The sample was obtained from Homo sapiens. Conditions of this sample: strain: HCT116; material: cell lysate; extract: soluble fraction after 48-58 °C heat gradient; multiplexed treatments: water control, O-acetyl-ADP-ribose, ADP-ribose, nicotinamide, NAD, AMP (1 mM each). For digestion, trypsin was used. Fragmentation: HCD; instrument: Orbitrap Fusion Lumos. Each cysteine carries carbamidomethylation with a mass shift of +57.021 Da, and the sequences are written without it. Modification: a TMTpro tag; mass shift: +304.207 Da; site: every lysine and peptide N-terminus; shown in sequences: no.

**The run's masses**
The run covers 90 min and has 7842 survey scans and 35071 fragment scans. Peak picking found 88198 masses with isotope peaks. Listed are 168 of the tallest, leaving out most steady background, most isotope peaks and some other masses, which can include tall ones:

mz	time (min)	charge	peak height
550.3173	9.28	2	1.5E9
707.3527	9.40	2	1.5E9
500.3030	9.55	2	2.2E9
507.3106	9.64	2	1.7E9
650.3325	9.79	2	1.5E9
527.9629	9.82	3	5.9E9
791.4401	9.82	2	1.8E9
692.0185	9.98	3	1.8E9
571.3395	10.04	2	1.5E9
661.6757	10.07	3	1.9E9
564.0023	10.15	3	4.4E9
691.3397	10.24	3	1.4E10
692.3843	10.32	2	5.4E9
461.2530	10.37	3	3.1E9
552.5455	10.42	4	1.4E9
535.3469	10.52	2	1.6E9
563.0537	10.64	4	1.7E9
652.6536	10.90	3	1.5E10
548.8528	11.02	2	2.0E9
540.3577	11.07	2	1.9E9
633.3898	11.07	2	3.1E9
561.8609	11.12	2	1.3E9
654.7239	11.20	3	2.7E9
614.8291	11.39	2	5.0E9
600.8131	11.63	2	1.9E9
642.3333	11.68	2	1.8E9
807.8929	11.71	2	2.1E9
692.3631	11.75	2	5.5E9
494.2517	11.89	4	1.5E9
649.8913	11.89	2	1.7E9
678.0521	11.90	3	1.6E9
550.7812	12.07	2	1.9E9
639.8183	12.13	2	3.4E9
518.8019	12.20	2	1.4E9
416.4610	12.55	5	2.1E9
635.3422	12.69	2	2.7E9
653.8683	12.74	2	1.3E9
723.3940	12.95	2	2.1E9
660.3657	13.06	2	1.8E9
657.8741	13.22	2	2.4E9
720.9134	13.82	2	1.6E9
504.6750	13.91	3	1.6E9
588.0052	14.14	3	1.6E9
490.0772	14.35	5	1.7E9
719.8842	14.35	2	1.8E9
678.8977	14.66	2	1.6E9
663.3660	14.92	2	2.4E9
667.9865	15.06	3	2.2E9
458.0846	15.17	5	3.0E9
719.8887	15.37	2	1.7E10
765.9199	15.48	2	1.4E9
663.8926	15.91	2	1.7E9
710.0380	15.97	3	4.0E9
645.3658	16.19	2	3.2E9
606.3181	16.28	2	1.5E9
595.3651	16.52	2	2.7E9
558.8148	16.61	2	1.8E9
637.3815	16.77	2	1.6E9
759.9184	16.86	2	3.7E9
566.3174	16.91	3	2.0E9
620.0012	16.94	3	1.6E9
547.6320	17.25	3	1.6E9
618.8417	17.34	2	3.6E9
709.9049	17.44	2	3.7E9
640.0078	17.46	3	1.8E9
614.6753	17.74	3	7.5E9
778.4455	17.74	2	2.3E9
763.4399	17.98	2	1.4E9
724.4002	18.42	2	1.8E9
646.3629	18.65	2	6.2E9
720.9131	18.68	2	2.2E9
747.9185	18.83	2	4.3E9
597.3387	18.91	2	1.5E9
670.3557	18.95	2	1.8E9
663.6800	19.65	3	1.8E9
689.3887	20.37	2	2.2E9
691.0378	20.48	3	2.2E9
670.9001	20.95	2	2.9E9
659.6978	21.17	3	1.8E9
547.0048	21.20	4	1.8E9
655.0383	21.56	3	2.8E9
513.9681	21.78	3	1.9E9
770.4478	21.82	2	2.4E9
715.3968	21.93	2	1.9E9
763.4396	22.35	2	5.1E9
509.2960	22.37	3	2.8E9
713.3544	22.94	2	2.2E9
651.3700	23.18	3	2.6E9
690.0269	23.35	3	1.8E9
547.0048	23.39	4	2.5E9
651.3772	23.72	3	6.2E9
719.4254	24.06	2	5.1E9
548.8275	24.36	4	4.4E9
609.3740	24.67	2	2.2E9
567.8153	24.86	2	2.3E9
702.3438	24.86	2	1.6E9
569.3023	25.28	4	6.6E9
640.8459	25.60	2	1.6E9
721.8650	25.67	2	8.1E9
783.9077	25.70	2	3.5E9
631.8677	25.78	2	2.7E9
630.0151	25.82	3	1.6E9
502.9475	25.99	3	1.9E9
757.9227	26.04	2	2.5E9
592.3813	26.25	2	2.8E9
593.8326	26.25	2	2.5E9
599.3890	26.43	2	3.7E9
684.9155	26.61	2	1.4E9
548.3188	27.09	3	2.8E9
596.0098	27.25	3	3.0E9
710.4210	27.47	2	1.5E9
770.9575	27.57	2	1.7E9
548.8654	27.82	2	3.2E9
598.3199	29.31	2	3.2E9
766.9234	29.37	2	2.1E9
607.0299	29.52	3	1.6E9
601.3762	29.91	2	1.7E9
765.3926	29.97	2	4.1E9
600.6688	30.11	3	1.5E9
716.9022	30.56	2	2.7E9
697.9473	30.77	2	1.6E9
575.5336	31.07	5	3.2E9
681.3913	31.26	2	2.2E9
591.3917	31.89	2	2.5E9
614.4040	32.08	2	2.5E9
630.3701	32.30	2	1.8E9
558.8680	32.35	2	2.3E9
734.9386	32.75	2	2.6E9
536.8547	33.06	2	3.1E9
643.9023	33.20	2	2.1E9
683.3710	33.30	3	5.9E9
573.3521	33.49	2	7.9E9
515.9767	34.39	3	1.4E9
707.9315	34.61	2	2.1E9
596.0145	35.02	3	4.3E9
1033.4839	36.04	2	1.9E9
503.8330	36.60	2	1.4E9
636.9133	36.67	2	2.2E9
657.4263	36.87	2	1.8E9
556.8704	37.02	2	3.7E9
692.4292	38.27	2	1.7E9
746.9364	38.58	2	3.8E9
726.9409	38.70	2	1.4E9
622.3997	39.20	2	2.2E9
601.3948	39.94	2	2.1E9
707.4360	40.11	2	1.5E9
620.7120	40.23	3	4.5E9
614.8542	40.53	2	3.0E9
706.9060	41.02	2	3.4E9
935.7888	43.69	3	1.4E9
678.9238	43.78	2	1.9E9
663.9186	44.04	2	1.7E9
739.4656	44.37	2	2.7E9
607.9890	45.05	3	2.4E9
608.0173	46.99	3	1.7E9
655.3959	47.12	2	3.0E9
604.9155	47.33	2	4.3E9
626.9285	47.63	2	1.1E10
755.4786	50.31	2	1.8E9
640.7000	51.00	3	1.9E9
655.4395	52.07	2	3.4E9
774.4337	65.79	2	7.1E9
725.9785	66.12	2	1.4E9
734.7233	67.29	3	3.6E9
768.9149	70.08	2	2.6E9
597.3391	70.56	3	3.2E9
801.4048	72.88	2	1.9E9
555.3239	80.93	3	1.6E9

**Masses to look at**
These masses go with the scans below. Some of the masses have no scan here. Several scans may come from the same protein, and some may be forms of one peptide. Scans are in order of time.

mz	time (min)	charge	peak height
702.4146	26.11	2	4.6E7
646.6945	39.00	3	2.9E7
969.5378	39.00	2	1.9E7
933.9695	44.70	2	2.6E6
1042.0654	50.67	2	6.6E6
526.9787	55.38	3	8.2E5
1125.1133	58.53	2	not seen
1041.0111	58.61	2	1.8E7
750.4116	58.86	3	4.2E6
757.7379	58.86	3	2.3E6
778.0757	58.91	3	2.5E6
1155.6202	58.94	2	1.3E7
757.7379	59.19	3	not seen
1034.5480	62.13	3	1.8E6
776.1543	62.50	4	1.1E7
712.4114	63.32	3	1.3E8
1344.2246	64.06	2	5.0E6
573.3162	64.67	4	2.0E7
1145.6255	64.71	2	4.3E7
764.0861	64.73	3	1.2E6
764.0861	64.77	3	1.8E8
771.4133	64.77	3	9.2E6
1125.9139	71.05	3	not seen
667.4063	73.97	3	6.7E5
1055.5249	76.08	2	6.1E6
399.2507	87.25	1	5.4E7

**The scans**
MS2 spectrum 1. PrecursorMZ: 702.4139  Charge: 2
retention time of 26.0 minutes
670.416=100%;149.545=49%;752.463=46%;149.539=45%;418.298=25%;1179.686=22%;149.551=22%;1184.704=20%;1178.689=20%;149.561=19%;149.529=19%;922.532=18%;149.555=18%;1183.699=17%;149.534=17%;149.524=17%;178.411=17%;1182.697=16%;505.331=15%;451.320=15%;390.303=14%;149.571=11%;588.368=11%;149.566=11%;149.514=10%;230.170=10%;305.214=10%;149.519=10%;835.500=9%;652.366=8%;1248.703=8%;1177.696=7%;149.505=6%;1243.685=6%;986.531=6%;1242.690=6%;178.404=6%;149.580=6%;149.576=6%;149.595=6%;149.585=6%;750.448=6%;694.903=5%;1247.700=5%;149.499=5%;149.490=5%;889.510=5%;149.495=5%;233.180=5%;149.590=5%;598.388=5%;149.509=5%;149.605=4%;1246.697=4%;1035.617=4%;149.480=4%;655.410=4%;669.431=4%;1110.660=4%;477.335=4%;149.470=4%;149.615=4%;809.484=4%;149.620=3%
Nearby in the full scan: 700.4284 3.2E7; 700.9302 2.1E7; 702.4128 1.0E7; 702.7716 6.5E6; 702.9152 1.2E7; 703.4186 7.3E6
Rank 1: ISM[Oxidation]PGFK (confident, 99%)
Annotated peaks: 451.320 -> y1 +K, 598.388 -> y2 +F, 655.410 -> y3 +G, 752.463 -> y4 +P, 986.531 -> y6 +SM[Oxidation], 418.298 -> b1 +I, 505.331 -> b2 +S, 652.366 -> b3 +M[Oxidation], 835.500 -> y5-CH4SO, 922.532 -> y6-CH4SO, 588.368 -> b3-CH4SO, 889.510 -> b6-CH4SO, 390.303 -> a1, 477.335 -> a2, 670.416 -> precursor-CH4SO 2+, 305.214 -> tag ion

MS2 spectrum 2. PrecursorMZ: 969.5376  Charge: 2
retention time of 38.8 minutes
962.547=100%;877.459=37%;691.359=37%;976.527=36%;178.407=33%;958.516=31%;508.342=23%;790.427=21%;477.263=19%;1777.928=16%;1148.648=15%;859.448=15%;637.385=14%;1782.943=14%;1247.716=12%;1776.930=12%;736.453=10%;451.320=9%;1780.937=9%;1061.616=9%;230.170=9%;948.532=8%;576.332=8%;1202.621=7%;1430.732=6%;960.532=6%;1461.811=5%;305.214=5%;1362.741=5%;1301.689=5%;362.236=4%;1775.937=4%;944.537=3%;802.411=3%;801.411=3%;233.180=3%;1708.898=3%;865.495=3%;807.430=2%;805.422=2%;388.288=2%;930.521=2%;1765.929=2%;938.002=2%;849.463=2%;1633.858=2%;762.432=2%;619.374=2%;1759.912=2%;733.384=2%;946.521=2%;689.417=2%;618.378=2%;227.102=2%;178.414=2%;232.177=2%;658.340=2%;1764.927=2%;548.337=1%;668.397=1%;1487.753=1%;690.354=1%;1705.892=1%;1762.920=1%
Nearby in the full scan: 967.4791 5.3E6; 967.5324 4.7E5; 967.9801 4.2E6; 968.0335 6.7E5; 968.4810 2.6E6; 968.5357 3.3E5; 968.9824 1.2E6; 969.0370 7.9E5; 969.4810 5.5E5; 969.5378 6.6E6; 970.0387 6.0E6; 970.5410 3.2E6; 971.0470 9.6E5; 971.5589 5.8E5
Rank 1: GDVDVSVPEVEGK (confident, 99%)
Annotated peaks: 451.320 -> y1 +K, 508.342 -> y2 +G, 637.385 -> y3 +E, 736.453 -> y4 +V, 865.495 -> y5 +E, 962.547 -> y6 +P, 1061.616 -> y7 +V, 1148.648 -> y8 +S, 1247.716 -> y9 +V, 1362.741 -> y10 +D, 1461.811 -> y11 +V, 362.236 -> b1 +G, 477.263 -> b2 +D, 576.332 -> b3 +V, 691.359 -> b4 +D, 790.427 -> b5 +V, 877.459 -> b6 +S, 976.527 -> b7 +V, 1202.621 -> b9 +PE, 1301.689 -> b10 +V, 1430.732 -> b11 +E, 1487.753 -> b12 +G, 619.374 -> y3-H2O, 944.537 -> y6-H2O, 859.448 -> b6-H2O, 958.516 -> b7-H2O, 548.337 -> a3, 762.432 -> a5, 849.463 -> a6, 948.532 -> a7, 960.532 -> precursor-H2O 2+, 227.102 -> int. PE, 305.214 -> tag ion

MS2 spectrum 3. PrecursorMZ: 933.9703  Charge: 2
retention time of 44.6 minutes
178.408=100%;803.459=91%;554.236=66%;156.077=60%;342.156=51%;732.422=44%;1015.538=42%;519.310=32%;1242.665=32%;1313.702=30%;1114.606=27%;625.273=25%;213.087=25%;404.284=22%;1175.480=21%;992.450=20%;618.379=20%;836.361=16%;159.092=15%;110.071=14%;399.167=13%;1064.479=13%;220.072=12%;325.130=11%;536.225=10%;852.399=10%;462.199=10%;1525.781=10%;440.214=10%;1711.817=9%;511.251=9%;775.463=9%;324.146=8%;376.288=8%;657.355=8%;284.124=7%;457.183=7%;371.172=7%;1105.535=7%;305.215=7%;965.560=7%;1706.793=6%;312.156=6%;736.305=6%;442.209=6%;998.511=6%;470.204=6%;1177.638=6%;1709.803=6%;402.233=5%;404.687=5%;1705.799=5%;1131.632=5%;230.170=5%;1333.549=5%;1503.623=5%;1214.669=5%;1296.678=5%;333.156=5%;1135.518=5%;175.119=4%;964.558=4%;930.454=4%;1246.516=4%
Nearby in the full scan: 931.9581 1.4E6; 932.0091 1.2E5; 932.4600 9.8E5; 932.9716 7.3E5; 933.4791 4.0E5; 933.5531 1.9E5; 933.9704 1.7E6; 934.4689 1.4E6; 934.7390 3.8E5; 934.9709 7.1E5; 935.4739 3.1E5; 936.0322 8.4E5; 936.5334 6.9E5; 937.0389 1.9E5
Rank 1: VDVNAPDVQAPDWH (confident, 99%)
Annotated peaks: 156.077 -> y1 +H, 342.156 -> y2 +W, 457.183 -> y3 +D, 554.236 -> y4 +P, 625.273 -> y5 +A, 852.399 -> y7 +VQ, 1064.479 -> y9 +PD, 1135.518 -> y10 +A, 404.284 -> b1 +V, 519.310 -> b2 +D, 618.379 -> b3 +V, 732.422 -> b4 +N, 803.459 -> b5 +A, 1015.538 -> b7 +PD, 1114.606 -> b8 +V, 1242.665 -> b9 +Q, 1313.702 -> b10 +A, 1525.781 -> b12 +PD, 324.146 -> y2-H2O, 536.225 -> y4-H2O, 736.305 -> y6-NH3, 998.511 -> b7-NH3, 1296.678 -> b10-NH3, 376.288 -> a1, 775.463 -> a5, 1214.669 -> a9, 213.087 -> int. PD, 284.124 -> int. APD, 312.156 -> int. PDV, 399.167 -> int. PDW, 440.214 -> int. PDVQ, 470.204 -> int. APDW, 511.251 -> int. PDVQA, 110.071 -> immonium H, 159.092 -> immonium W, 305.215 -> tag ion

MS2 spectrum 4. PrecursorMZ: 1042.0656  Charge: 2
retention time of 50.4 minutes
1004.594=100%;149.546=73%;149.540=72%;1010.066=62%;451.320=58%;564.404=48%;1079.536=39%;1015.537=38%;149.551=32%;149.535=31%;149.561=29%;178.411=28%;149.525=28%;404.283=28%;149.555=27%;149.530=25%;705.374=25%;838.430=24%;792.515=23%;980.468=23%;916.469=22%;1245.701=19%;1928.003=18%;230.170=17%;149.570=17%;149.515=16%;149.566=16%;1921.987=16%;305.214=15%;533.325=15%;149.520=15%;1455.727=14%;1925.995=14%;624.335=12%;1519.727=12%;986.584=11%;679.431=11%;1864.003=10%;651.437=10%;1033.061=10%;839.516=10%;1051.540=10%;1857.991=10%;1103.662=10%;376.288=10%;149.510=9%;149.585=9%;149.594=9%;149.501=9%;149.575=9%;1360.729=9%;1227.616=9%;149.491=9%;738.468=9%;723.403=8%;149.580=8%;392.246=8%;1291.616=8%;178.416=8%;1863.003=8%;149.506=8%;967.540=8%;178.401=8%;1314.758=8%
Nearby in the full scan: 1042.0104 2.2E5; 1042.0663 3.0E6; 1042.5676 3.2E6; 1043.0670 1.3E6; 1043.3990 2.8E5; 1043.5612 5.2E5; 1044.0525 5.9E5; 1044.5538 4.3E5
Rank 1: VEGDM[Oxidation]QVPDLDIK (confident, 99%)
Annotated peaks: 451.320 -> y1 +K, 564.404 -> y2 +I, 679.431 -> y3 +D, 792.515 -> y4 +L, 1004.594 -> y6 +PD, 1103.662 -> y7 +V, 404.283 -> b1 +V, 533.325 -> b2 +E, 705.374 -> b4 +GD, 980.468 -> b6 +M[Oxidation]Q, 1079.536 -> b7 +V, 1291.616 -> b9 +PD, 1519.727 -> b11 +LD, 986.584 -> y6-H2O, 1314.758 -> y9-CH4SO, 916.469 -> b6-CH4SO, 1015.537 -> b7-CH4SO, 1227.616 -> b9-CH4SO, 1455.727 -> b11-CH4SO, 376.288 -> a1, 1051.540 -> a7, 1010.066 -> precursor-CH4SO 2+, 1033.061 -> precursor-H2O 2+, 305.214 -> tag ion

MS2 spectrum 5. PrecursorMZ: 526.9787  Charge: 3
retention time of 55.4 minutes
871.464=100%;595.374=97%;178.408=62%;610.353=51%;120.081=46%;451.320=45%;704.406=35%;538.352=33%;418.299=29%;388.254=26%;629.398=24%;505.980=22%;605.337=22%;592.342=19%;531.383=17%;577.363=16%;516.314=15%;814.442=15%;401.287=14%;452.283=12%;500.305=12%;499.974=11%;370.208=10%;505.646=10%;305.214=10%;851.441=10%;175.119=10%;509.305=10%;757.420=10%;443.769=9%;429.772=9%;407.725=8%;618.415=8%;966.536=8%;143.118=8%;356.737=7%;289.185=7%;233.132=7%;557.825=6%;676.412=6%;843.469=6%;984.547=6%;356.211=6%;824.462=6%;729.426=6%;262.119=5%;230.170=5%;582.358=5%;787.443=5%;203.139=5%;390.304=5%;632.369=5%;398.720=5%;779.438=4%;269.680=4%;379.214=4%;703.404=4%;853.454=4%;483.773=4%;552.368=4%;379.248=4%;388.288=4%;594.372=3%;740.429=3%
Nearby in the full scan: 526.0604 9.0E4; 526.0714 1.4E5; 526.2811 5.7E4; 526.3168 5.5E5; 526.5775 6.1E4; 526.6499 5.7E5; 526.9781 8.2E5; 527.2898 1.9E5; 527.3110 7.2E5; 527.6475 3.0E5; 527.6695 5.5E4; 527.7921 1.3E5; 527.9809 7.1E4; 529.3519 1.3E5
Rank 1: FGTFGGLGSK (confident, 99%)
Annotated peaks: 451.320 -> y1 +K, 538.352 -> y2 +S, 269.680 -> y2 2+, 595.374 -> y3 +G, 452.283 -> b1 +F, 509.305 -> b2 +G, 610.353 -> b3 +T, 757.420 -> b4 +F, 814.442 -> b5 +G, 871.464 -> b6 +G, 984.547 -> b7 +L, 577.363 -> y3-H2O, 289.185 -> y3-H2O 2+, 592.342 -> b3-H2O, 853.454 -> b6-H2O, 966.536 -> b7-H2O, 582.358 -> a3, 729.426 -> a4, 843.469 -> a6, 262.119 -> int. FGG, 120.081 -> immonium F, 305.214 -> tag ion

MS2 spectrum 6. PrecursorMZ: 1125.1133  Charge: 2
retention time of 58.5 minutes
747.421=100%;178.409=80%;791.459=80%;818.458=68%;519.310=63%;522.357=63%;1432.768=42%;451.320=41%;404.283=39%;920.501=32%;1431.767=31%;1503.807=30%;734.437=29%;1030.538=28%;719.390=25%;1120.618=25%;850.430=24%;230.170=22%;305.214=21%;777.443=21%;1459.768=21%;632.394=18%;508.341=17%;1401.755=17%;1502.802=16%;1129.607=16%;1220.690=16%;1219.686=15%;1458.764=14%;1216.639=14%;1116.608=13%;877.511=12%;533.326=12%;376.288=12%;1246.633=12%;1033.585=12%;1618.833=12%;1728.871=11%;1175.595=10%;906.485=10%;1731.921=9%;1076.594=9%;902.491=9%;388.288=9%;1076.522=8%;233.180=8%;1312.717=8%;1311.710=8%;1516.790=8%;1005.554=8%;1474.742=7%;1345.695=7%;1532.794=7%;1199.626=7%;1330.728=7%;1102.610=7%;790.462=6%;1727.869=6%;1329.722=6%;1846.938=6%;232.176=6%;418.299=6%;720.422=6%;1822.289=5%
Rank 1: VDIDAPDVSIEGPDAK (confident, 99%)
Annotated peaks: 451.320 -> y1 +K, 522.357 -> y2 +A, 734.437 -> y4 +PD, 791.459 -> y5 +G, 920.501 -> y6 +E, 1033.585 -> y7 +I, 1120.618 -> y8 +S, 1219.686 -> y9 +V, 1431.767 -> y11 +PD, 1502.802 -> y12 +A, 404.283 -> b1 +V, 519.310 -> b2 +D, 632.394 -> b3 +I, 747.421 -> b4 +D, 818.458 -> b5 +A, 1030.538 -> b7 +PD, 1129.607 -> b8 +V, 1216.639 -> b9 +S, 1329.722 -> b10 +I, 1458.764 -> b11 +E, 1727.869 -> b14 +GPD, 902.491 -> y6-H2O, 1102.610 -> y8-H2O, 1311.710 -> b10-H2O, 376.288 -> a1, 790.462 -> a5, 1116.608 -> precursor-NH3 2+, 305.214 -> tag ion, 1220.690 -> y9 M+1, 1312.717 -> b10-H2O M+1, 1330.728 -> b10 M+1, 1432.768 -> y11 M+1, 1459.768 -> b11 M+1, 1503.807 -> y12 M+1, 1728.871 -> b14 M+1

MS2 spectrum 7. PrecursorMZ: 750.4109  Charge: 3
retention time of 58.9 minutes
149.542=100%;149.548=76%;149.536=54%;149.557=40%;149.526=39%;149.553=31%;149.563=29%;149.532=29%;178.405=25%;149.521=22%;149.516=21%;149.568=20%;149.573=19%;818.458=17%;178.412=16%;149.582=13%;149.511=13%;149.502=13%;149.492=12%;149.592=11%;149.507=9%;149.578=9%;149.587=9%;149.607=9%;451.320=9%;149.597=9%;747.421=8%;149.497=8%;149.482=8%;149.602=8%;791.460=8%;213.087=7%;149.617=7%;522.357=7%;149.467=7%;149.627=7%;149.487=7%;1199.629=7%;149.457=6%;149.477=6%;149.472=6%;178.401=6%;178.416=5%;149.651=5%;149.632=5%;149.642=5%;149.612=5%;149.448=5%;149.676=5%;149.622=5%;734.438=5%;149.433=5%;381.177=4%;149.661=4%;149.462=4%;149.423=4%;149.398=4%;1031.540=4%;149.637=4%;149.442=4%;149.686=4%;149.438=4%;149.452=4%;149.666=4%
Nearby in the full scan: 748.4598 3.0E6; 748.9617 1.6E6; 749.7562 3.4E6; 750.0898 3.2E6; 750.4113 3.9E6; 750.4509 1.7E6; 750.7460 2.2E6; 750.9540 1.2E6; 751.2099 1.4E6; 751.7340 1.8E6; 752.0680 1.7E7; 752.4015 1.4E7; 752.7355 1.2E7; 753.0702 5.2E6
Same neutral mass as scan 6, at another charge and at about the same time. Recurring here: that scan's b4, b5, y1, y2, y4 and y5.
Rank 1: VDIDAPDVSIEGPDAK (probable, 90%)
Annotated peaks: 451.320 -> y1 +K, 522.357 -> y2 +A, 734.438 -> y4 +PD, 791.460 -> y5 +G, 747.421 -> b4, 818.458 -> b5 +A

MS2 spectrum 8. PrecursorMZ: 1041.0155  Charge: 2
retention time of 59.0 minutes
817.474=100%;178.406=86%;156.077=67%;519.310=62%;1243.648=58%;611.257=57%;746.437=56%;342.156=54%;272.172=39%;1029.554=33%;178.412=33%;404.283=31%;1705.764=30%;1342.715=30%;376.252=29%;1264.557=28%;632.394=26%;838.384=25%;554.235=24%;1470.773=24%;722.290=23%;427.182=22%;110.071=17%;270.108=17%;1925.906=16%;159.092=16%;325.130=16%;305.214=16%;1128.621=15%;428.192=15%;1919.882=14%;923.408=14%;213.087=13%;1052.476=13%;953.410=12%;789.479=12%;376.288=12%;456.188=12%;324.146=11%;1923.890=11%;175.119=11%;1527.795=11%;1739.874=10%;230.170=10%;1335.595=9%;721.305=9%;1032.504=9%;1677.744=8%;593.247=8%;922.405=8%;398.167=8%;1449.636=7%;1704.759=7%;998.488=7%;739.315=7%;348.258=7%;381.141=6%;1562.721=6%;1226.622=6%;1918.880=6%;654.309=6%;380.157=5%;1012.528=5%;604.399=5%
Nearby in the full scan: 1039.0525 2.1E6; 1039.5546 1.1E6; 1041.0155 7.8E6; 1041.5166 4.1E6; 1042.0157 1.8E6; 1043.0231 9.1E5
Rank 1: VDINAPDVDVQGPDWH (confident, 99%)
Annotated peaks: 156.077 -> y1 +H, 342.156 -> y2 +W, 554.235 -> y4 +PD, 611.257 -> y5 +G, 739.315 -> y6 +Q, 838.384 -> y7 +V, 953.410 -> y8 +D, 1052.476 -> y9 +V, 1264.557 -> y11 +PD, 1335.595 -> y12 +A, 1449.636 -> y13 +N, 1562.721 -> y14 +I, 1677.744 -> y15 +D, 404.283 -> b1 +V, 519.310 -> b2 +D, 632.394 -> b3 +I, 746.437 -> b4 +N, 817.474 -> b5 +A, 1029.554 -> b7 +PD, 1128.621 -> b8 +V, 1243.648 -> b9 +D, 1342.715 -> b10 +V, 1470.773 -> b11 +Q, 1527.795 -> b12 +G, 1739.874 -> b14 +PD, 324.146 -> y2-H2O, 593.247 -> y5-H2O, 721.305 -> y6-H2O, 722.290 -> y6-NH3, 1012.528 -> b7-NH3, 1226.622 -> b9-NH3, 376.288 -> a1, 604.399 -> a3, 789.479 -> a5, 1032.504 -> precursor-NH3 2+, 213.087 -> int. PD, 270.108 -> int. GPD, 398.167 -> int. NAPD, 427.182 -> int. PDVD, 456.188 -> int. GPDW, 654.309 -> int. PDVDVQ, 110.071 -> immonium H, 159.092 -> immonium W, 305.214 -> tag ion

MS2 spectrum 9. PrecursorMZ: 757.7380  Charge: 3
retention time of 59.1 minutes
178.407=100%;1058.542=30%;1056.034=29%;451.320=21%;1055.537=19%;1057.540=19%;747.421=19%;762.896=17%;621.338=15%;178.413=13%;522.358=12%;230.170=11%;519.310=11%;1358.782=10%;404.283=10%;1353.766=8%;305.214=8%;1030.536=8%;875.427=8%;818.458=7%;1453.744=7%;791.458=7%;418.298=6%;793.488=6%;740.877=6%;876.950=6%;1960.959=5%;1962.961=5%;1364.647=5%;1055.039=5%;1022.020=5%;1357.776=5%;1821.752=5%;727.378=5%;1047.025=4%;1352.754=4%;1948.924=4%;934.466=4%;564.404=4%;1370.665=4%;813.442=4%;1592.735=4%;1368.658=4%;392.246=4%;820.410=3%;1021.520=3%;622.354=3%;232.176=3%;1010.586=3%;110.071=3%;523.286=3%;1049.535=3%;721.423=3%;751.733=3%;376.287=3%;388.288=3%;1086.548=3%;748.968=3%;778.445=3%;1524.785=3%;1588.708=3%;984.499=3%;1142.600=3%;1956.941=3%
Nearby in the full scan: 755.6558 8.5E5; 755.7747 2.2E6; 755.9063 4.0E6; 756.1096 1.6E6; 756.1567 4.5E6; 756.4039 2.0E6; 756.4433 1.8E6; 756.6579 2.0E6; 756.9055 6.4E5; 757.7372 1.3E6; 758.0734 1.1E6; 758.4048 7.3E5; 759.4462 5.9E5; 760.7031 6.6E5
Compared with scan 6, the neutral mass is about 21.98 Da heavier. The peaks in common include that scan's b1, b2, b4, b5, b7, y1, y2 and y5. Moved by the same mass: that scan's y8 to 1142.600, y11 to 1453.744, y12 to 1524.785.
Rank 1: VDIDAPDVSIEGPDAK, carrying a sodium ion in place of a proton (+21.982 Da) at an undetermined site (probable, 90%)
Annotated peaks: 451.320 -> y1 +K, 522.358 -> y2 +A, 791.458 -> y5 +GPD, 1142.600 -> y8 +SIE[Cation:Na], 621.338 -> y9 2+ +V, 1453.744 -> y11 +PD, 727.378 -> y11 2+, 1524.785 -> y12 +A, 762.896 -> y12 2+, 820.410 -> y13 2+ +D, 876.950 -> y14 2+ +I, 934.466 -> y15 2+ +D, 404.283 -> b1 +V, 519.310 -> b2 +D, 747.421 -> b4 +ID, 818.458 -> b5 +A, 1030.536 -> b7 +PD, 376.287 -> a1, 751.733 -> precursor-H2O 3+, 305.214 -> tag ion

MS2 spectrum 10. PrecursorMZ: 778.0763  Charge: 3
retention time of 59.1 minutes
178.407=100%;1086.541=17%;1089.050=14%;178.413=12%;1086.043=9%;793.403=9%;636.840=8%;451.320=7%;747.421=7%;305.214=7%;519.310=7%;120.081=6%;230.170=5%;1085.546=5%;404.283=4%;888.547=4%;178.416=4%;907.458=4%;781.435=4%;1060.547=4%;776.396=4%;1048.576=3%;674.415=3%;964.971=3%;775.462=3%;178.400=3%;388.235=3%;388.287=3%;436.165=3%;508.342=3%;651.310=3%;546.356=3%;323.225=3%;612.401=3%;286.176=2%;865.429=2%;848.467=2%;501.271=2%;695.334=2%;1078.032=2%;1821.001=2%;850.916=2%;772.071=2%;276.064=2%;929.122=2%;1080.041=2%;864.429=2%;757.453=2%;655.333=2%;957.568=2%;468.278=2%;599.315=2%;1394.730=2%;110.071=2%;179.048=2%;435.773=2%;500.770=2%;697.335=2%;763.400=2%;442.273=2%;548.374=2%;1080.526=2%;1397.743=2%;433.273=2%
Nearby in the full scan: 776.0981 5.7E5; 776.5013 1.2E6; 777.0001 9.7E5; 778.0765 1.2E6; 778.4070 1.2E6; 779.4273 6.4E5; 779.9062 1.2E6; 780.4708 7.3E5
Rank 1: VDIDTPDINIEGSEGK with a sodium ion in place of a proton (+21.982 Da); the site is not settled (probable, 90%)
Annotated peaks: 451.320 -> y1 +K, 508.342 -> y2 +G, 781.435 -> y5 +GSE, 636.840 -> y9 2+, 793.403 -> y12 2+ +TPD, 850.916 -> y13 2+ +D, 907.458 -> y14 2+ +I, 964.971 -> y15 2+ +D, 404.283 -> b1 +V, 519.310 -> b2 +D, 747.421 -> b4 +ID, 848.467 -> b5 +T, 1060.547 -> b7 +PD, 772.071 -> precursor-H2O 3+, 305.214 -> tag ion

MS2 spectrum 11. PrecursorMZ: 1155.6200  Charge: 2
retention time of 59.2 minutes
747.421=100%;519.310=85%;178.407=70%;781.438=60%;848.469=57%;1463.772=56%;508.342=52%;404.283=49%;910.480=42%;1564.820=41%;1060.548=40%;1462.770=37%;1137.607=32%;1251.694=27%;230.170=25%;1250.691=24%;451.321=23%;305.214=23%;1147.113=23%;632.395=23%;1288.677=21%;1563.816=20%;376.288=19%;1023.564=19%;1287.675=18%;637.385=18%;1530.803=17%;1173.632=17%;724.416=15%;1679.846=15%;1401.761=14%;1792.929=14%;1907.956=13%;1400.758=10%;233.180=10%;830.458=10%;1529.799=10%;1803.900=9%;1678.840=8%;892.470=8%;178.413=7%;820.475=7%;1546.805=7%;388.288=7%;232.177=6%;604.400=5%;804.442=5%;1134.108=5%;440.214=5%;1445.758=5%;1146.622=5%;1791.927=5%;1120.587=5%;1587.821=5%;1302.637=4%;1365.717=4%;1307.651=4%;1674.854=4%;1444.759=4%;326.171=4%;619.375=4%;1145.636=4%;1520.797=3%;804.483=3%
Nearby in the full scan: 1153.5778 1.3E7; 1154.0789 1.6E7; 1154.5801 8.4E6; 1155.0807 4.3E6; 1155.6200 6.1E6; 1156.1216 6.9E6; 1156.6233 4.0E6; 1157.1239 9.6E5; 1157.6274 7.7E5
Relative to scan 10, the neutral mass is about 21.98 Da lighter. Recurring here: scan 10's b1, b2, b4, b5, b7, y1, y2 and y5.
Rank 1: VDIDTPDINIEGSEGK (confident, 99%)
Annotated peaks: 451.321 -> y1 +K, 508.342 -> y2 +G, 637.385 -> y3 +E, 724.416 -> y4 +S, 781.438 -> y5 +G, 910.480 -> y6 +E, 1023.564 -> y7 +I, 1137.607 -> y8 +N, 1250.691 -> y9 +I, 1365.717 -> y10 +D, 1462.770 -> y11 +P, 1563.816 -> y12 +T, 1678.840 -> y13 +D, 1791.927 -> y14 +I, 404.283 -> b1 +V, 519.310 -> b2 +D, 632.395 -> b3 +I, 747.421 -> b4 +D, 848.469 -> b5 +T, 1060.548 -> b7 +PD, 1173.632 -> b8 +I, 1287.675 -> b9 +N, 1400.758 -> b10 +I, 1529.799 -> b11 +E, 619.375 -> y3-H2O, 892.470 -> y6-H2O, 1120.587 -> y8-NH3, 1444.759 -> y11-H2O, 1546.805 -> y12-NH3, 830.458 -> b5-H2O, 376.288 -> a1, 604.400 -> a3, 820.475 -> a5, 1145.636 -> a8, 1146.622 -> precursor-H2O 2+, 1147.113 -> precursor-NH3 2+, 326.171 -> int. PDI, 440.214 -> int. PDIN, 305.214 -> tag ion, 1251.694 -> y9 M+1, 1288.677 -> b9 M+1, 1401.761 -> b10 M+1, 1445.758 -> y11-H2O M+1, 1463.772 -> y11 M+1, 1530.803 -> b11 M+1, 1679.846 -> y13 M+1

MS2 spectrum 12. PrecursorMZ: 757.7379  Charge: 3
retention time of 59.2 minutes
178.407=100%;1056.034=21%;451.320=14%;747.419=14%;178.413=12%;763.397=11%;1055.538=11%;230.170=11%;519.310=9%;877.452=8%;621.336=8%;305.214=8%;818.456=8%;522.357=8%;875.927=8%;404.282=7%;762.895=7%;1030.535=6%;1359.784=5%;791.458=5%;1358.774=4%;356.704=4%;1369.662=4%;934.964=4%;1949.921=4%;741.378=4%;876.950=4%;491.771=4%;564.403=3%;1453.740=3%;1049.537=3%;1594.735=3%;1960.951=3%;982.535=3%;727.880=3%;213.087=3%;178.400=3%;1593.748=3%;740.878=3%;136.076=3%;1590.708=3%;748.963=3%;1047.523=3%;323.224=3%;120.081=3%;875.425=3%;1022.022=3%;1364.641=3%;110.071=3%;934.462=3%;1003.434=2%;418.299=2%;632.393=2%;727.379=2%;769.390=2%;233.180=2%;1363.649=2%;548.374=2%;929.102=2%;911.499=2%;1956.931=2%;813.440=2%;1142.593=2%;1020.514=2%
The same precursor as scan 9 and at about the same time. Recurring here: scan 9's y5, y8, y9 2+, y11, y11 2+, y12 2+, y14 2+ and y15 2+.
Rank 1: VDIDAPDVSIEGPDAK with a sodium ion in place of a proton (+21.982 Da); the site is not settled (probable, 90%)
Annotated peaks: 451.320 -> y1 +K, 522.357 -> y2 +A, 791.458 -> y5 +GPD, 1142.593 -> y8 +SIE[Cation:Na], 621.336 -> y9 2+ +V, 1453.740 -> y11 +PD, 727.379 -> y11 2+, 762.895 -> y12 2+ +A, 876.950 -> y14 2+ +ID, 934.462 -> y15 2+ +D, 404.282 -> b1 +V, 519.310 -> b2 +D, 632.393 -> b3 +I, 747.419 -> b4 +D, 818.456 -> b5 +A, 1030.535 -> b7 +PD, 305.214 -> tag ion, 727.880 -> y11 2+ M+1, 763.397 -> y12 2+ M+1, 934.964 -> y15 2+ M+1

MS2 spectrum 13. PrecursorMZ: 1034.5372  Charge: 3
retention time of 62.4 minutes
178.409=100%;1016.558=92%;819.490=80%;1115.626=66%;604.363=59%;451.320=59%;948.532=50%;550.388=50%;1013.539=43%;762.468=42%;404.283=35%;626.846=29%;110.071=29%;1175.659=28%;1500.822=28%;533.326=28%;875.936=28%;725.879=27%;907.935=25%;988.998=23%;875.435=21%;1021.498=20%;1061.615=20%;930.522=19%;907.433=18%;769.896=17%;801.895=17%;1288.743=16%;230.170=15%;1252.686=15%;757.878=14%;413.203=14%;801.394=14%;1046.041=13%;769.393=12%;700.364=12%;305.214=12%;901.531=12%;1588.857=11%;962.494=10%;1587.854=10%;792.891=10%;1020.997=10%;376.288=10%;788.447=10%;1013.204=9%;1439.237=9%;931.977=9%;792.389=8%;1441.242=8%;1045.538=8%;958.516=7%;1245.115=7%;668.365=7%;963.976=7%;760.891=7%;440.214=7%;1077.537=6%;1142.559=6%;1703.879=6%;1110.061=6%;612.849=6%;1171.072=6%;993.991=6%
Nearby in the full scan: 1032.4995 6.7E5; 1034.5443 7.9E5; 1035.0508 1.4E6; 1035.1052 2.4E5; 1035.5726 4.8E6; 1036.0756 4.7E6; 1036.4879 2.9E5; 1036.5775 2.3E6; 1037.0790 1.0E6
Rank 1: VEAPSLDVHM[Oxidation]DSPDINIEGPDVK (confident, 99%)
Annotated peaks: 451.320 -> y1 +K, 550.388 -> y2 +V, 762.468 -> y4 +PD, 819.490 -> y5 +G, 948.532 -> y6 +E, 1061.615 -> y7 +I, 1175.659 -> y8 +N, 1288.743 -> y9 +I, 1500.822 -> y11 +PD, 1587.854 -> y12 +S, 993.991 -> y15 2+ +HM[Oxidation]D, 404.283 -> b1 +V, 533.326 -> b2 +E, 604.363 -> b3 +A, 788.447 -> b5 +PS, 901.531 -> b6 +L, 1016.558 -> b7 +D, 1115.626 -> b8 +V, 1252.686 -> b9 +H, 626.846 -> b9 2+, 700.364 -> b10 2+ +M[Oxidation], 757.878 -> b11 2+ +D, 801.394 -> b12 2+ +S, 907.433 -> b14 2+ +PD, 963.976 -> b15 2+ +I, 1020.997 -> b16 2+ +N, 1077.537 -> b17 2+ +I, 930.522 -> y6-H2O, 792.389 -> b12-H2O 2+, 376.288 -> a1, 1013.204 -> precursor-CH4SO 3+, 413.203 -> int. PSLD, 440.214 -> int. PDIN, 110.071 -> immonium H, 305.214 -> tag ion, 792.891 -> b12-H2O 2+ M+1, 801.895 -> b12 2+ M+1, 907.935 -> b14 2+ M+1, 1021.498 -> b16 2+ M+1, 1588.857 -> y12 M+1

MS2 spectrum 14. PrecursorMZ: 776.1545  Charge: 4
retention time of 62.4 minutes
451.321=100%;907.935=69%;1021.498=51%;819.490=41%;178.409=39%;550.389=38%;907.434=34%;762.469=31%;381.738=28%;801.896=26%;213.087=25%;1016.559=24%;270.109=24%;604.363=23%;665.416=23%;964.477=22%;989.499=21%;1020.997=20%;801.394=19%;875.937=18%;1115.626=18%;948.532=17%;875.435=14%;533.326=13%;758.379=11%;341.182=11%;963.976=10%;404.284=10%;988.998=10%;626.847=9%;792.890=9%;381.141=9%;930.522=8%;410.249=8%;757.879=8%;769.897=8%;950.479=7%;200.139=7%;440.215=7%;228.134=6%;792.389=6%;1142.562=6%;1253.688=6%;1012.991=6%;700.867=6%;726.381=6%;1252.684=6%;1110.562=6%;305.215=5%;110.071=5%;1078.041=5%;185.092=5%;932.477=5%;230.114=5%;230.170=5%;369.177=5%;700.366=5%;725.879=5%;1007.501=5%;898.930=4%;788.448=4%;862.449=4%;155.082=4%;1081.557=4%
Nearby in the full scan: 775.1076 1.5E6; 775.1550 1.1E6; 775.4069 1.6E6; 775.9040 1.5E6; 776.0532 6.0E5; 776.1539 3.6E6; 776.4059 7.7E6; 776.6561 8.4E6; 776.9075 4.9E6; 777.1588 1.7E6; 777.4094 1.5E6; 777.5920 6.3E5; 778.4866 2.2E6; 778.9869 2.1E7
The same neutral mass as scan 13, at another charge and at about the same time. Recurring here: that scan's b14 2+, b15 2+, b16 2+, y1, y2, y4, y5 and y6.
Rank 1: VEAPSLDVHM[Oxidation]DSPDINIEGPDVK (confident, 99%)
Annotated peaks: 451.321 -> y1 +K, 550.389 -> y2 +V, 665.416 -> y3 +D, 762.469 -> y4 +P, 381.738 -> y4 2+, 819.490 -> y5 +G, 410.249 -> y5 2+, 948.532 -> y6 +E, 404.284 -> b1 +V, 533.326 -> b2 +E, 604.363 -> b3 +A, 788.448 -> b5 +PS, 1016.559 -> b7 +LD, 1115.626 -> b8 +V, 1252.684 -> b9 +H, 626.847 -> b9 2+, 700.366 -> b10 2+ +M[Oxidation], 757.879 -> b11 2+ +D, 801.394 -> b12 2+ +S, 907.434 -> b14 2+ +PD, 963.976 -> b15 2+ +I, 1020.997 -> b16 2+ +N, 930.522 -> y6-H2O, 792.389 -> b12-H2O 2+, 155.082 -> int. GP, 185.092 -> int. PS, 200.139 -> int. IN-CO, 213.087 -> int. PD, 228.134 -> int. IN, 270.109 -> int. GPD, 369.177 -> int. GPDV, 440.215 -> int. PDIN, 110.071 -> immonium H, 305.215 -> tag ion, 700.867 -> b10 2+ M+1, 758.379 -> b11 2+ M+1, 792.890 -> b12-H2O 2+ M+1, 801.896 -> b12 2+ M+1, 907.935 -> b14 2+ M+1, 964.477 -> b15 2+ M+1, 1253.688 -> b9 M+1

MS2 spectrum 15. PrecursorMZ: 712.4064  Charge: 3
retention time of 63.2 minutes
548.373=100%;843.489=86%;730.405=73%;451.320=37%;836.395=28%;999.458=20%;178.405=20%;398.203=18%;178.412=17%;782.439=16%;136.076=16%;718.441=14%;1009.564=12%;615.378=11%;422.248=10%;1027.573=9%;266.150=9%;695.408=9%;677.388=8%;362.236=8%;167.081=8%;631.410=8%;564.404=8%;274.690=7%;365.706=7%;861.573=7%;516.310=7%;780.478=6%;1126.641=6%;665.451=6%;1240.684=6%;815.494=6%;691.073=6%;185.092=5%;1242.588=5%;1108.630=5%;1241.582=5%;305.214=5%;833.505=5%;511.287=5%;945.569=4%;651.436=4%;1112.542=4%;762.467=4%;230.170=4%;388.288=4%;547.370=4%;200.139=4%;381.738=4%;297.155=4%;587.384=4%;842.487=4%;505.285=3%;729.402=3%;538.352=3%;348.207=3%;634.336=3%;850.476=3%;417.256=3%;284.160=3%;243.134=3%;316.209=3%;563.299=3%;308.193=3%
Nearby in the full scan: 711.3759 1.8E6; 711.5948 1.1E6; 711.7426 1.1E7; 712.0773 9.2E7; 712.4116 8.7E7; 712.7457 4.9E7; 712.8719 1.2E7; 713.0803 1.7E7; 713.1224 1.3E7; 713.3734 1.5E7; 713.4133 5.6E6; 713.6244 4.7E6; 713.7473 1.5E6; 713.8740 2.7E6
Rank 1: GPGVDLPSVNLSM[Oxidation]PK (confident, 99%)
Annotated peaks: 451.320 -> y1 +K, 548.373 -> y2 +P, 274.690 -> y2 2+, 695.408 -> y3 +M[Oxidation], 348.207 -> y3 2+, 782.439 -> y4 +S, 1009.564 -> y6 +NL, 505.285 -> y6 2+, 1108.630 -> y7 +V, 362.236 -> b1 +G, 516.310 -> b3 +PG, 615.378 -> b4 +V, 730.405 -> b5 +D, 843.489 -> b6 +L, 1027.573 -> b8 +PS, 1126.641 -> b9 +V, 1240.684 -> b10 +N, 631.410 -> y3-CH4SO, 316.209 -> y3-CH4SO 2+, 718.441 -> y4-CH4SO, 945.569 -> y6-CH4SO, 587.384 -> a4, 815.494 -> a6, 691.073 -> precursor-CH4SO 3+, 167.081 -> int. PS-H2O, 185.092 -> int. PS, 266.150 -> int. PSV-H2O, 284.160 -> int. PSV, 398.203 -> int. PSVN, 511.287 -> int. PSVNL, 305.214 -> tag ion

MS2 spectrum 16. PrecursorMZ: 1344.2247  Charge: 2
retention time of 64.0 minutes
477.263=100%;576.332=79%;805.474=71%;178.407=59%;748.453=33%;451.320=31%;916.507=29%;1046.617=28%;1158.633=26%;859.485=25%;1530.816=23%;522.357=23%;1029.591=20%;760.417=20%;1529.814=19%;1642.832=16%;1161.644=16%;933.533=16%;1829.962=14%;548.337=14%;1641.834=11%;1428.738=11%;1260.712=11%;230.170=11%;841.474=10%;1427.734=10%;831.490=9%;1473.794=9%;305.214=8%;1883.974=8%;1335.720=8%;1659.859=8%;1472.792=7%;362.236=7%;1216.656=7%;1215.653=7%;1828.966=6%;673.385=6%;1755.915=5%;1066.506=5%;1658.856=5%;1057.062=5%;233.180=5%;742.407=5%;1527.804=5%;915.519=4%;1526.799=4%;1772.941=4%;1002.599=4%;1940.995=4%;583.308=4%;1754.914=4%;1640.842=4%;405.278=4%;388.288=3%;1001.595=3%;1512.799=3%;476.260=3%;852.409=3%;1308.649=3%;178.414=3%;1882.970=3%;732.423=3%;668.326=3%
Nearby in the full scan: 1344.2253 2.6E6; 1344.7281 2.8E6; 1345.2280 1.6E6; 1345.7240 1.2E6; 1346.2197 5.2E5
Rank 1: GDVPSVGLEGPDVDLQGPEAK (confident, 99%)
Annotated peaks: 451.320 -> y1 +K, 522.357 -> y2 +A, 748.453 -> y4 +PE, 805.474 -> y5 +G, 933.533 -> y6 +Q, 1046.617 -> y7 +L, 1161.644 -> y8 +D, 1260.712 -> y9 +V, 1472.792 -> y11 +PD, 1529.814 -> y12 +G, 1658.856 -> y13 +E, 1828.966 -> y15 +GL, 362.236 -> b1 +G, 477.263 -> b2 +D, 576.332 -> b3 +V, 673.385 -> b4 +P, 760.417 -> b5 +S, 859.485 -> b6 +V, 916.507 -> b7 +G, 1029.591 -> b8 +L, 1158.633 -> b9 +E, 1215.653 -> b10 +G, 1427.734 -> b12 +PD, 1526.799 -> b13 +V, 1641.834 -> b14 +D, 1754.914 -> b15 +L, 1882.970 -> b16 +Q, 915.519 -> y6-H2O, 1512.799 -> y12-NH3, 1640.842 -> y13-H2O, 742.407 -> b5-H2O, 841.474 -> b6-H2O, 548.337 -> a3, 732.423 -> a5, 831.490 -> a6, 1001.595 -> a8, 1335.720 -> precursor-NH3 2+, 583.308 -> int. PSVGLE, 668.326 -> int. PDVDLQ, 305.214 -> tag ion, 1002.599 -> a8 M+1, 1216.656 -> b10 M+1, 1428.738 -> b12 M+1, 1473.794 -> y11 M+1, 1527.804 -> b13 M+1, 1530.816 -> y12 M+1, 1642.832 -> b14 M+1, 1659.859 -> y13 M+1, 1755.915 -> b15 M+1

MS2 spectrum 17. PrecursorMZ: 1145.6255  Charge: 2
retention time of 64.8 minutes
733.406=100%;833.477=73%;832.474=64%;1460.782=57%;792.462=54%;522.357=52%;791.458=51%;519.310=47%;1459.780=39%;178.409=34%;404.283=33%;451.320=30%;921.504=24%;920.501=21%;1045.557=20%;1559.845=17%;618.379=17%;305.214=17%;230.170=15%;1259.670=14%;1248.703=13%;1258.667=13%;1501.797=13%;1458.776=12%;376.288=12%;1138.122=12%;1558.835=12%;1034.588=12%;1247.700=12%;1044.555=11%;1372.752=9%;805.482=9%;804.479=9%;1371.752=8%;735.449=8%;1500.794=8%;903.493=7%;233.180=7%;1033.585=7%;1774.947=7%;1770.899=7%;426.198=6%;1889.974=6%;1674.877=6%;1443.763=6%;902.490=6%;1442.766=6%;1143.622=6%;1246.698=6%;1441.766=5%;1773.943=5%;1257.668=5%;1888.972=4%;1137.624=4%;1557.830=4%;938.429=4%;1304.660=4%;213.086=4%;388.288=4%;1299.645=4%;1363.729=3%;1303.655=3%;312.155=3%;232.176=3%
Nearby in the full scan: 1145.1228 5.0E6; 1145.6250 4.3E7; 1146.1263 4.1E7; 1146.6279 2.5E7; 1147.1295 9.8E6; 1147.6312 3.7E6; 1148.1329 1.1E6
Rank 1: VDVDVPDVNIEGPDAK (confident, 99%)
Annotated peaks: 451.320 -> y1 +K, 522.357 -> y2 +A, 791.458 -> y5 +GPD, 920.501 -> y6 +E, 1033.585 -> y7 +I, 1246.698 -> y9 +VN, 1458.776 -> y11 +PD, 404.283 -> b1 +V, 519.310 -> b2 +D, 618.379 -> b3 +V, 733.406 -> b4 +D, 832.474 -> b5 +V, 1044.555 -> b7 +PD, 1143.622 -> b8 +V, 1257.668 -> b9 +N, 902.490 -> y6-H2O, 376.288 -> a1, 804.479 -> a5, 213.086 -> int. PD, 312.155 -> int. DVP, 426.198 -> int. PDVN, 305.214 -> tag ion, 805.482 -> a5 M+1, 921.504 -> y6 M+1

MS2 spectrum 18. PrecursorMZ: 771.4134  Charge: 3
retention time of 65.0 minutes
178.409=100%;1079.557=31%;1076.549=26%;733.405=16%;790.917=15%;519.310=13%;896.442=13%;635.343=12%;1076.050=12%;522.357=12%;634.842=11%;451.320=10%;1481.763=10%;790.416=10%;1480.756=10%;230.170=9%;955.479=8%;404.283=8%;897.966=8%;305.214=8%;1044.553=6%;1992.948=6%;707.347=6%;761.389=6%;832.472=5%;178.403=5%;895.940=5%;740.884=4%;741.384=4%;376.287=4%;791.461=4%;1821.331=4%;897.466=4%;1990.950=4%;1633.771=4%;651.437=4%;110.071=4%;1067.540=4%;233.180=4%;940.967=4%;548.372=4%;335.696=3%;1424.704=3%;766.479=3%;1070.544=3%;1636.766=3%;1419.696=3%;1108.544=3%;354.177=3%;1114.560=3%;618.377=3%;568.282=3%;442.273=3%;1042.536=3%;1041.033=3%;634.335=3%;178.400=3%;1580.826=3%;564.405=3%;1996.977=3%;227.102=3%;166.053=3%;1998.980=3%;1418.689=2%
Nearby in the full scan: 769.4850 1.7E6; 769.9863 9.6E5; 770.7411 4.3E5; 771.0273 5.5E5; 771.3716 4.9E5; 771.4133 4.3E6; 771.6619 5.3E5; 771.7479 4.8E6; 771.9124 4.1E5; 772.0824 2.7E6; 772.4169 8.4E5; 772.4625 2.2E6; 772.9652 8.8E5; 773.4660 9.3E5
Relative to scan 17, this peptide measures about 21.98 Da heavier. The peaks in common include that scan's b2, b3, b4, b5, b7, y1, y2 and y5. Moved by the same mass: that scan's y11 to 1480.756.
Rank 1: VDVDVPDVNIEGPDAK + a sodium ion in place of a proton (+21.982 Da) (site open) (probable, 90%)
Annotated peaks: 451.320 -> y1 +K, 522.357 -> y2 +A, 791.461 -> y5 +GPD, 634.842 -> y9 2+, 1480.756 -> y11 +PD, 740.884 -> y11 2+, 790.416 -> y12 2+ +V, 897.466 -> y14 2+ +VD, 404.283 -> b1 +V, 519.310 -> b2 +D, 618.377 -> b3 +V, 733.405 -> b4 +D, 832.472 -> b5 +V, 1044.553 -> b7 +PD, 376.287 -> a1, 305.214 -> tag ion, 635.343 -> y9 2+ M+1, 741.384 -> y11 2+ M+1, 790.917 -> y12 2+ M+1, 897.966 -> y14 2+ M+1, 1481.763 -> y11 M+1

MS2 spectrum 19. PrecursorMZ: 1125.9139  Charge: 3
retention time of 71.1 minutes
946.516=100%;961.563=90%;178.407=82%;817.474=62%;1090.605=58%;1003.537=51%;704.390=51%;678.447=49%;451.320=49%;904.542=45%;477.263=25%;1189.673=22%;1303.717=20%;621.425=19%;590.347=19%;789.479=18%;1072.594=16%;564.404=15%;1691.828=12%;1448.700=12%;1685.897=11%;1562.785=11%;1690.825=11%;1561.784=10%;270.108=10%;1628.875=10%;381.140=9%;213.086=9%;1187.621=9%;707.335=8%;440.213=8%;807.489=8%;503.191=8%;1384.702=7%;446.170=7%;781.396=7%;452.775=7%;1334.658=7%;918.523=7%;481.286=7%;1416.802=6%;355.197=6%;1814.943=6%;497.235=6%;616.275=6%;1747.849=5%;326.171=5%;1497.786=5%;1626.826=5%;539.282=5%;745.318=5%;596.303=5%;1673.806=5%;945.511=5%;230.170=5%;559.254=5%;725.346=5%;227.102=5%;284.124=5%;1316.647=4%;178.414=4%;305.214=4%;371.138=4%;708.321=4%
Rank 1: GDINIEGPSM[Oxidation]NIEGPDLNVEGPEGGLK (confident, 99%)
Annotated peaks: 451.320 -> y1 +K, 564.404 -> y2 +L, 621.425 -> y3 +G, 678.447 -> y4 +G, 807.489 -> y5 +E, 904.542 -> y6 +P, 452.775 -> y6 2+, 961.563 -> y7 +G, 481.286 -> y7 2+, 1090.605 -> y8 +E, 1189.673 -> y9 +V, 1303.717 -> y10 +N, 1416.802 -> y11 +L, 1628.875 -> y13 +PD, 1685.897 -> y14 +G, 1814.943 -> y15 +E, 477.263 -> b2 +GD, 590.347 -> b3 +I, 704.390 -> b4 +N, 817.474 -> b5 +I, 946.516 -> b6 +E, 1003.537 -> b7 +G, 1187.621 -> b9 +PS, 1334.658 -> b10 +M[Oxidation], 1448.700 -> b11 +N, 1561.784 -> b12 +I, 1690.825 -> b13 +E, 1747.849 -> b14 +G, 789.479 -> y5-H2O, 1072.594 -> y8-H2O, 1384.702 -> y24-H2O 2+, 1316.647 -> b10-H2O, 1497.786 -> b12-CH4SO, 1626.826 -> b13-CH4SO, 1673.806 -> b13-NH3, 918.523 -> a6, 213.086 -> int. PD, 227.102 -> int. PE, 270.108 -> int. GPD, 284.124 -> int. EGP, 326.171 -> int. PDL, 440.213 -> int. PDLN, 446.170 -> int. PSM[Oxidation]N, 539.282 -> int. PDLNV, 559.254 -> int. PSM[Oxidation]NI, 305.214 -> tag ion, 1562.785 -> b12 M+1, 1691.828 -> b13 M+1

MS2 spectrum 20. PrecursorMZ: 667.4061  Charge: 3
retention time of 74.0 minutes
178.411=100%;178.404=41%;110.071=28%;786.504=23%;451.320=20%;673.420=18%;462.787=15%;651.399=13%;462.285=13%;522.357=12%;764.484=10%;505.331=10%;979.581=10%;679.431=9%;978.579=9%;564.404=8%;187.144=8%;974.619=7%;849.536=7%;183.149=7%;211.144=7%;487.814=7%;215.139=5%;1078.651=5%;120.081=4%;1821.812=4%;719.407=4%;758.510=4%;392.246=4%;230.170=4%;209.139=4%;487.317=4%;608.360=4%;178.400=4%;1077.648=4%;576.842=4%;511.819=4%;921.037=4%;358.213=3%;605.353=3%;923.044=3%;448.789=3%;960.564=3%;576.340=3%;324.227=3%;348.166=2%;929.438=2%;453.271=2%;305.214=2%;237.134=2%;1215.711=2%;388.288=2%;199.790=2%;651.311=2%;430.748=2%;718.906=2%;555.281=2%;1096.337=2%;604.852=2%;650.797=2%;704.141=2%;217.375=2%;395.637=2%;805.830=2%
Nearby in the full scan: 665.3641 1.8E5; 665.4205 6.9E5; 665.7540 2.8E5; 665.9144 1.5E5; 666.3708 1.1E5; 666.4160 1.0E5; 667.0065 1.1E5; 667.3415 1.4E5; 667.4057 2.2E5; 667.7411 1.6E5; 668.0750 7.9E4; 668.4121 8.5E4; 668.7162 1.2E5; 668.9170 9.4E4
Rank 1: SLPAIHVEGLDIK (confident, 99%)
Annotated peaks: 451.320 -> y1 +K, 564.404 -> y2 +I, 679.431 -> y3 +D, 849.536 -> y5 +GL, 978.579 -> y6 +E, 1077.648 -> y7 +V, 392.246 -> b1 +S, 505.331 -> b2 +L, 673.420 -> b4 +PA, 786.504 -> b5 +I, 462.285 -> b6 2+ +H, 511.819 -> b7 2+ +V, 576.340 -> b8 2+ +E, 604.852 -> b9 2+ +G, 718.906 -> b11 2+ +LD, 960.564 -> y6-H2O, 487.317 -> b2-H2O, 758.510 -> a5, 110.071 -> immonium H, 305.214 -> tag ion, 462.787 -> b6 2+ M+1, 979.581 -> y6 M+1, 1078.651 -> y7 M+1

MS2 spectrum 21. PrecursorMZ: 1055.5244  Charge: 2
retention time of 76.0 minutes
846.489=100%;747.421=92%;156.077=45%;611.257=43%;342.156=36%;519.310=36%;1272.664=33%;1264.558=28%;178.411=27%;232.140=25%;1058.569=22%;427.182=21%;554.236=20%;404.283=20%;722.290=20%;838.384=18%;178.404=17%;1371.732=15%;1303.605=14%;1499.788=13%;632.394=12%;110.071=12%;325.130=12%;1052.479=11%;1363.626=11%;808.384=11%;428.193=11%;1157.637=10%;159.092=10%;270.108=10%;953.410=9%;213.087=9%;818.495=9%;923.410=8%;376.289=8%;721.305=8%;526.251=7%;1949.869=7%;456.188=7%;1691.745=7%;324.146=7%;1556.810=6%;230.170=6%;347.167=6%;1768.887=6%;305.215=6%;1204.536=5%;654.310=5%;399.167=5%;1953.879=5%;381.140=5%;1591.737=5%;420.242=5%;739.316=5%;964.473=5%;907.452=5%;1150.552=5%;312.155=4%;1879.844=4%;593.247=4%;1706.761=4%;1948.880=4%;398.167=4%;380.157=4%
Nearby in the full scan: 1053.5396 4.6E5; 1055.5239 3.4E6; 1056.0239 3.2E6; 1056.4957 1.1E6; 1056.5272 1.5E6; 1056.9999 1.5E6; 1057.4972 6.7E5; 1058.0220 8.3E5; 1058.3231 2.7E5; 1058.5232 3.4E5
Rank 1: VDIDVPDVDVQGPDWH (confident, 99%)
Annotated peaks: 156.077 -> y1 +H, 342.156 -> y2 +W, 554.236 -> y4 +PD, 611.257 -> y5 +G, 739.316 -> y6 +Q, 838.384 -> y7 +V, 953.410 -> y8 +D, 1052.479 -> y9 +V, 1264.558 -> y11 +PD, 1363.626 -> y12 +V, 1591.737 -> y14 +ID, 1706.761 -> y15 +D, 404.283 -> b1 +V, 519.310 -> b2 +D, 632.394 -> b3 +I, 747.421 -> b4 +D, 846.489 -> b5 +V, 1058.569 -> b7 +PD, 1157.637 -> b8 +V, 1272.664 -> b9 +D, 1371.732 -> b10 +V, 1499.788 -> b11 +Q, 1556.810 -> b12 +G, 1768.887 -> b14 +PD, 324.146 -> y2-H2O, 593.247 -> y5-H2O, 721.305 -> y6-H2O, 722.290 -> y6-NH3, 376.289 -> a1, 818.495 -> a5, 213.087 -> int. PD, 270.108 -> int. GPD, 312.155 -> int. DVP, 398.167 -> int. QGPD, 399.167 -> int. PDW, 427.182 -> int. DVPD, 456.188 -> int. GPDW, 526.251 -> int. PDVDV, 654.310 -> int. PDVDVQ, 110.071 -> immonium H, 159.092 -> immonium W, 305.215 -> tag ion

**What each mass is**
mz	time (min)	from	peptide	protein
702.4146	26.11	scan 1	ISM[Oxidation]PGFK	AHNAK
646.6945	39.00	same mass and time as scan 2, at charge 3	GDVDVSVPEVEGK	AHNAK
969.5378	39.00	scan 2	GDVDVSVPEVEGK	AHNAK
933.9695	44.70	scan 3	VDVNAPDVQAPDWH	AHNAK
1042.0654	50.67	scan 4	VEGDM[Oxidation]QVPDLDIK	AHNAK
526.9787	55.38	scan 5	FGTFGGLGSK	AHNAK
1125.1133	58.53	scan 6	VDIDAPDVSIEGPDAK	AHNAK
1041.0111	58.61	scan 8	VDINAPDVDVQGPDWH	AHNAK
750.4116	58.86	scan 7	VDIDAPDVSIEGPDAK	AHNAK
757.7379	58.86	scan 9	VDIDAPDVSIEGPDAK, carrying a sodium ion in place of a proton (+21.982 Da) at an undetermined site	AHNAK
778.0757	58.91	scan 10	VDIDTPDINIEGSEGK and a sodium ion in place of a proton (+21.982 Da), position not fixed by the fragments	AHNAK
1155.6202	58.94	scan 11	VDIDTPDINIEGSEGK	AHNAK
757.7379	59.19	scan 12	VDIDAPDVSIEGPDAK plus a sodium ion in place of a proton (+21.982 Da), site not determined	AHNAK
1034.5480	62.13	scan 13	VEAPSLDVHM[Oxidation]DSPDINIEGPDVK	AHNAK
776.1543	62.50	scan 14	VEAPSLDVHM[Oxidation]DSPDINIEGPDVK	AHNAK
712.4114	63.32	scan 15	GPGVDLPSVNLSM[Oxidation]PK	AHNAK
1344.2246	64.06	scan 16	GDVPSVGLEGPDVDLQGPEAK	AHNAK
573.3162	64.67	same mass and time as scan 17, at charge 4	VDVDVPDVNIEGPDAK	AHNAK
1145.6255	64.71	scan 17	VDVDVPDVNIEGPDAK	AHNAK
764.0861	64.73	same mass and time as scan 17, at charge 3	VDVDVPDVNIEGPDAK	AHNAK
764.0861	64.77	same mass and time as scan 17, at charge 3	VDVDVPDVNIEGPDAK	AHNAK
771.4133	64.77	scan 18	VDVDVPDVNIEGPDAK, carrying a sodium ion in place of a proton (+21.982 Da) at an undetermined site	AHNAK
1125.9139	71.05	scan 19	GDINIEGPSM[Oxidation]NIEGPDLNVEGPEGGLK	AHNAK
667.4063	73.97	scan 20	SLPAIHVEGLDIK	AHNAK
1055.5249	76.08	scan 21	VDIDVPDVDVQGPDWH	AHNAK
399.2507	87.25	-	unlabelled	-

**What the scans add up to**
- Scans 1, 2, 3, 4, 5, 6, 7, 8, 9, 10, 11, 12, 13, 14, 15, 16, 17, 18, 19, 20 and 21: 15 peptides of Neuroblast differentiation-associated protein AHNAK (AHNAK, Q09666). These scans cover residues 2469-2481, 2494-2507, 2774-2780, 3132-3147, 3186-3201, 3501-3527, 3712-3727, 3898-3910, 4170-4185, 4352-4367, 4949-4971, 5125-5137, 5210-5230, 5282-5296 and 5822-5831 of its 5890 residues.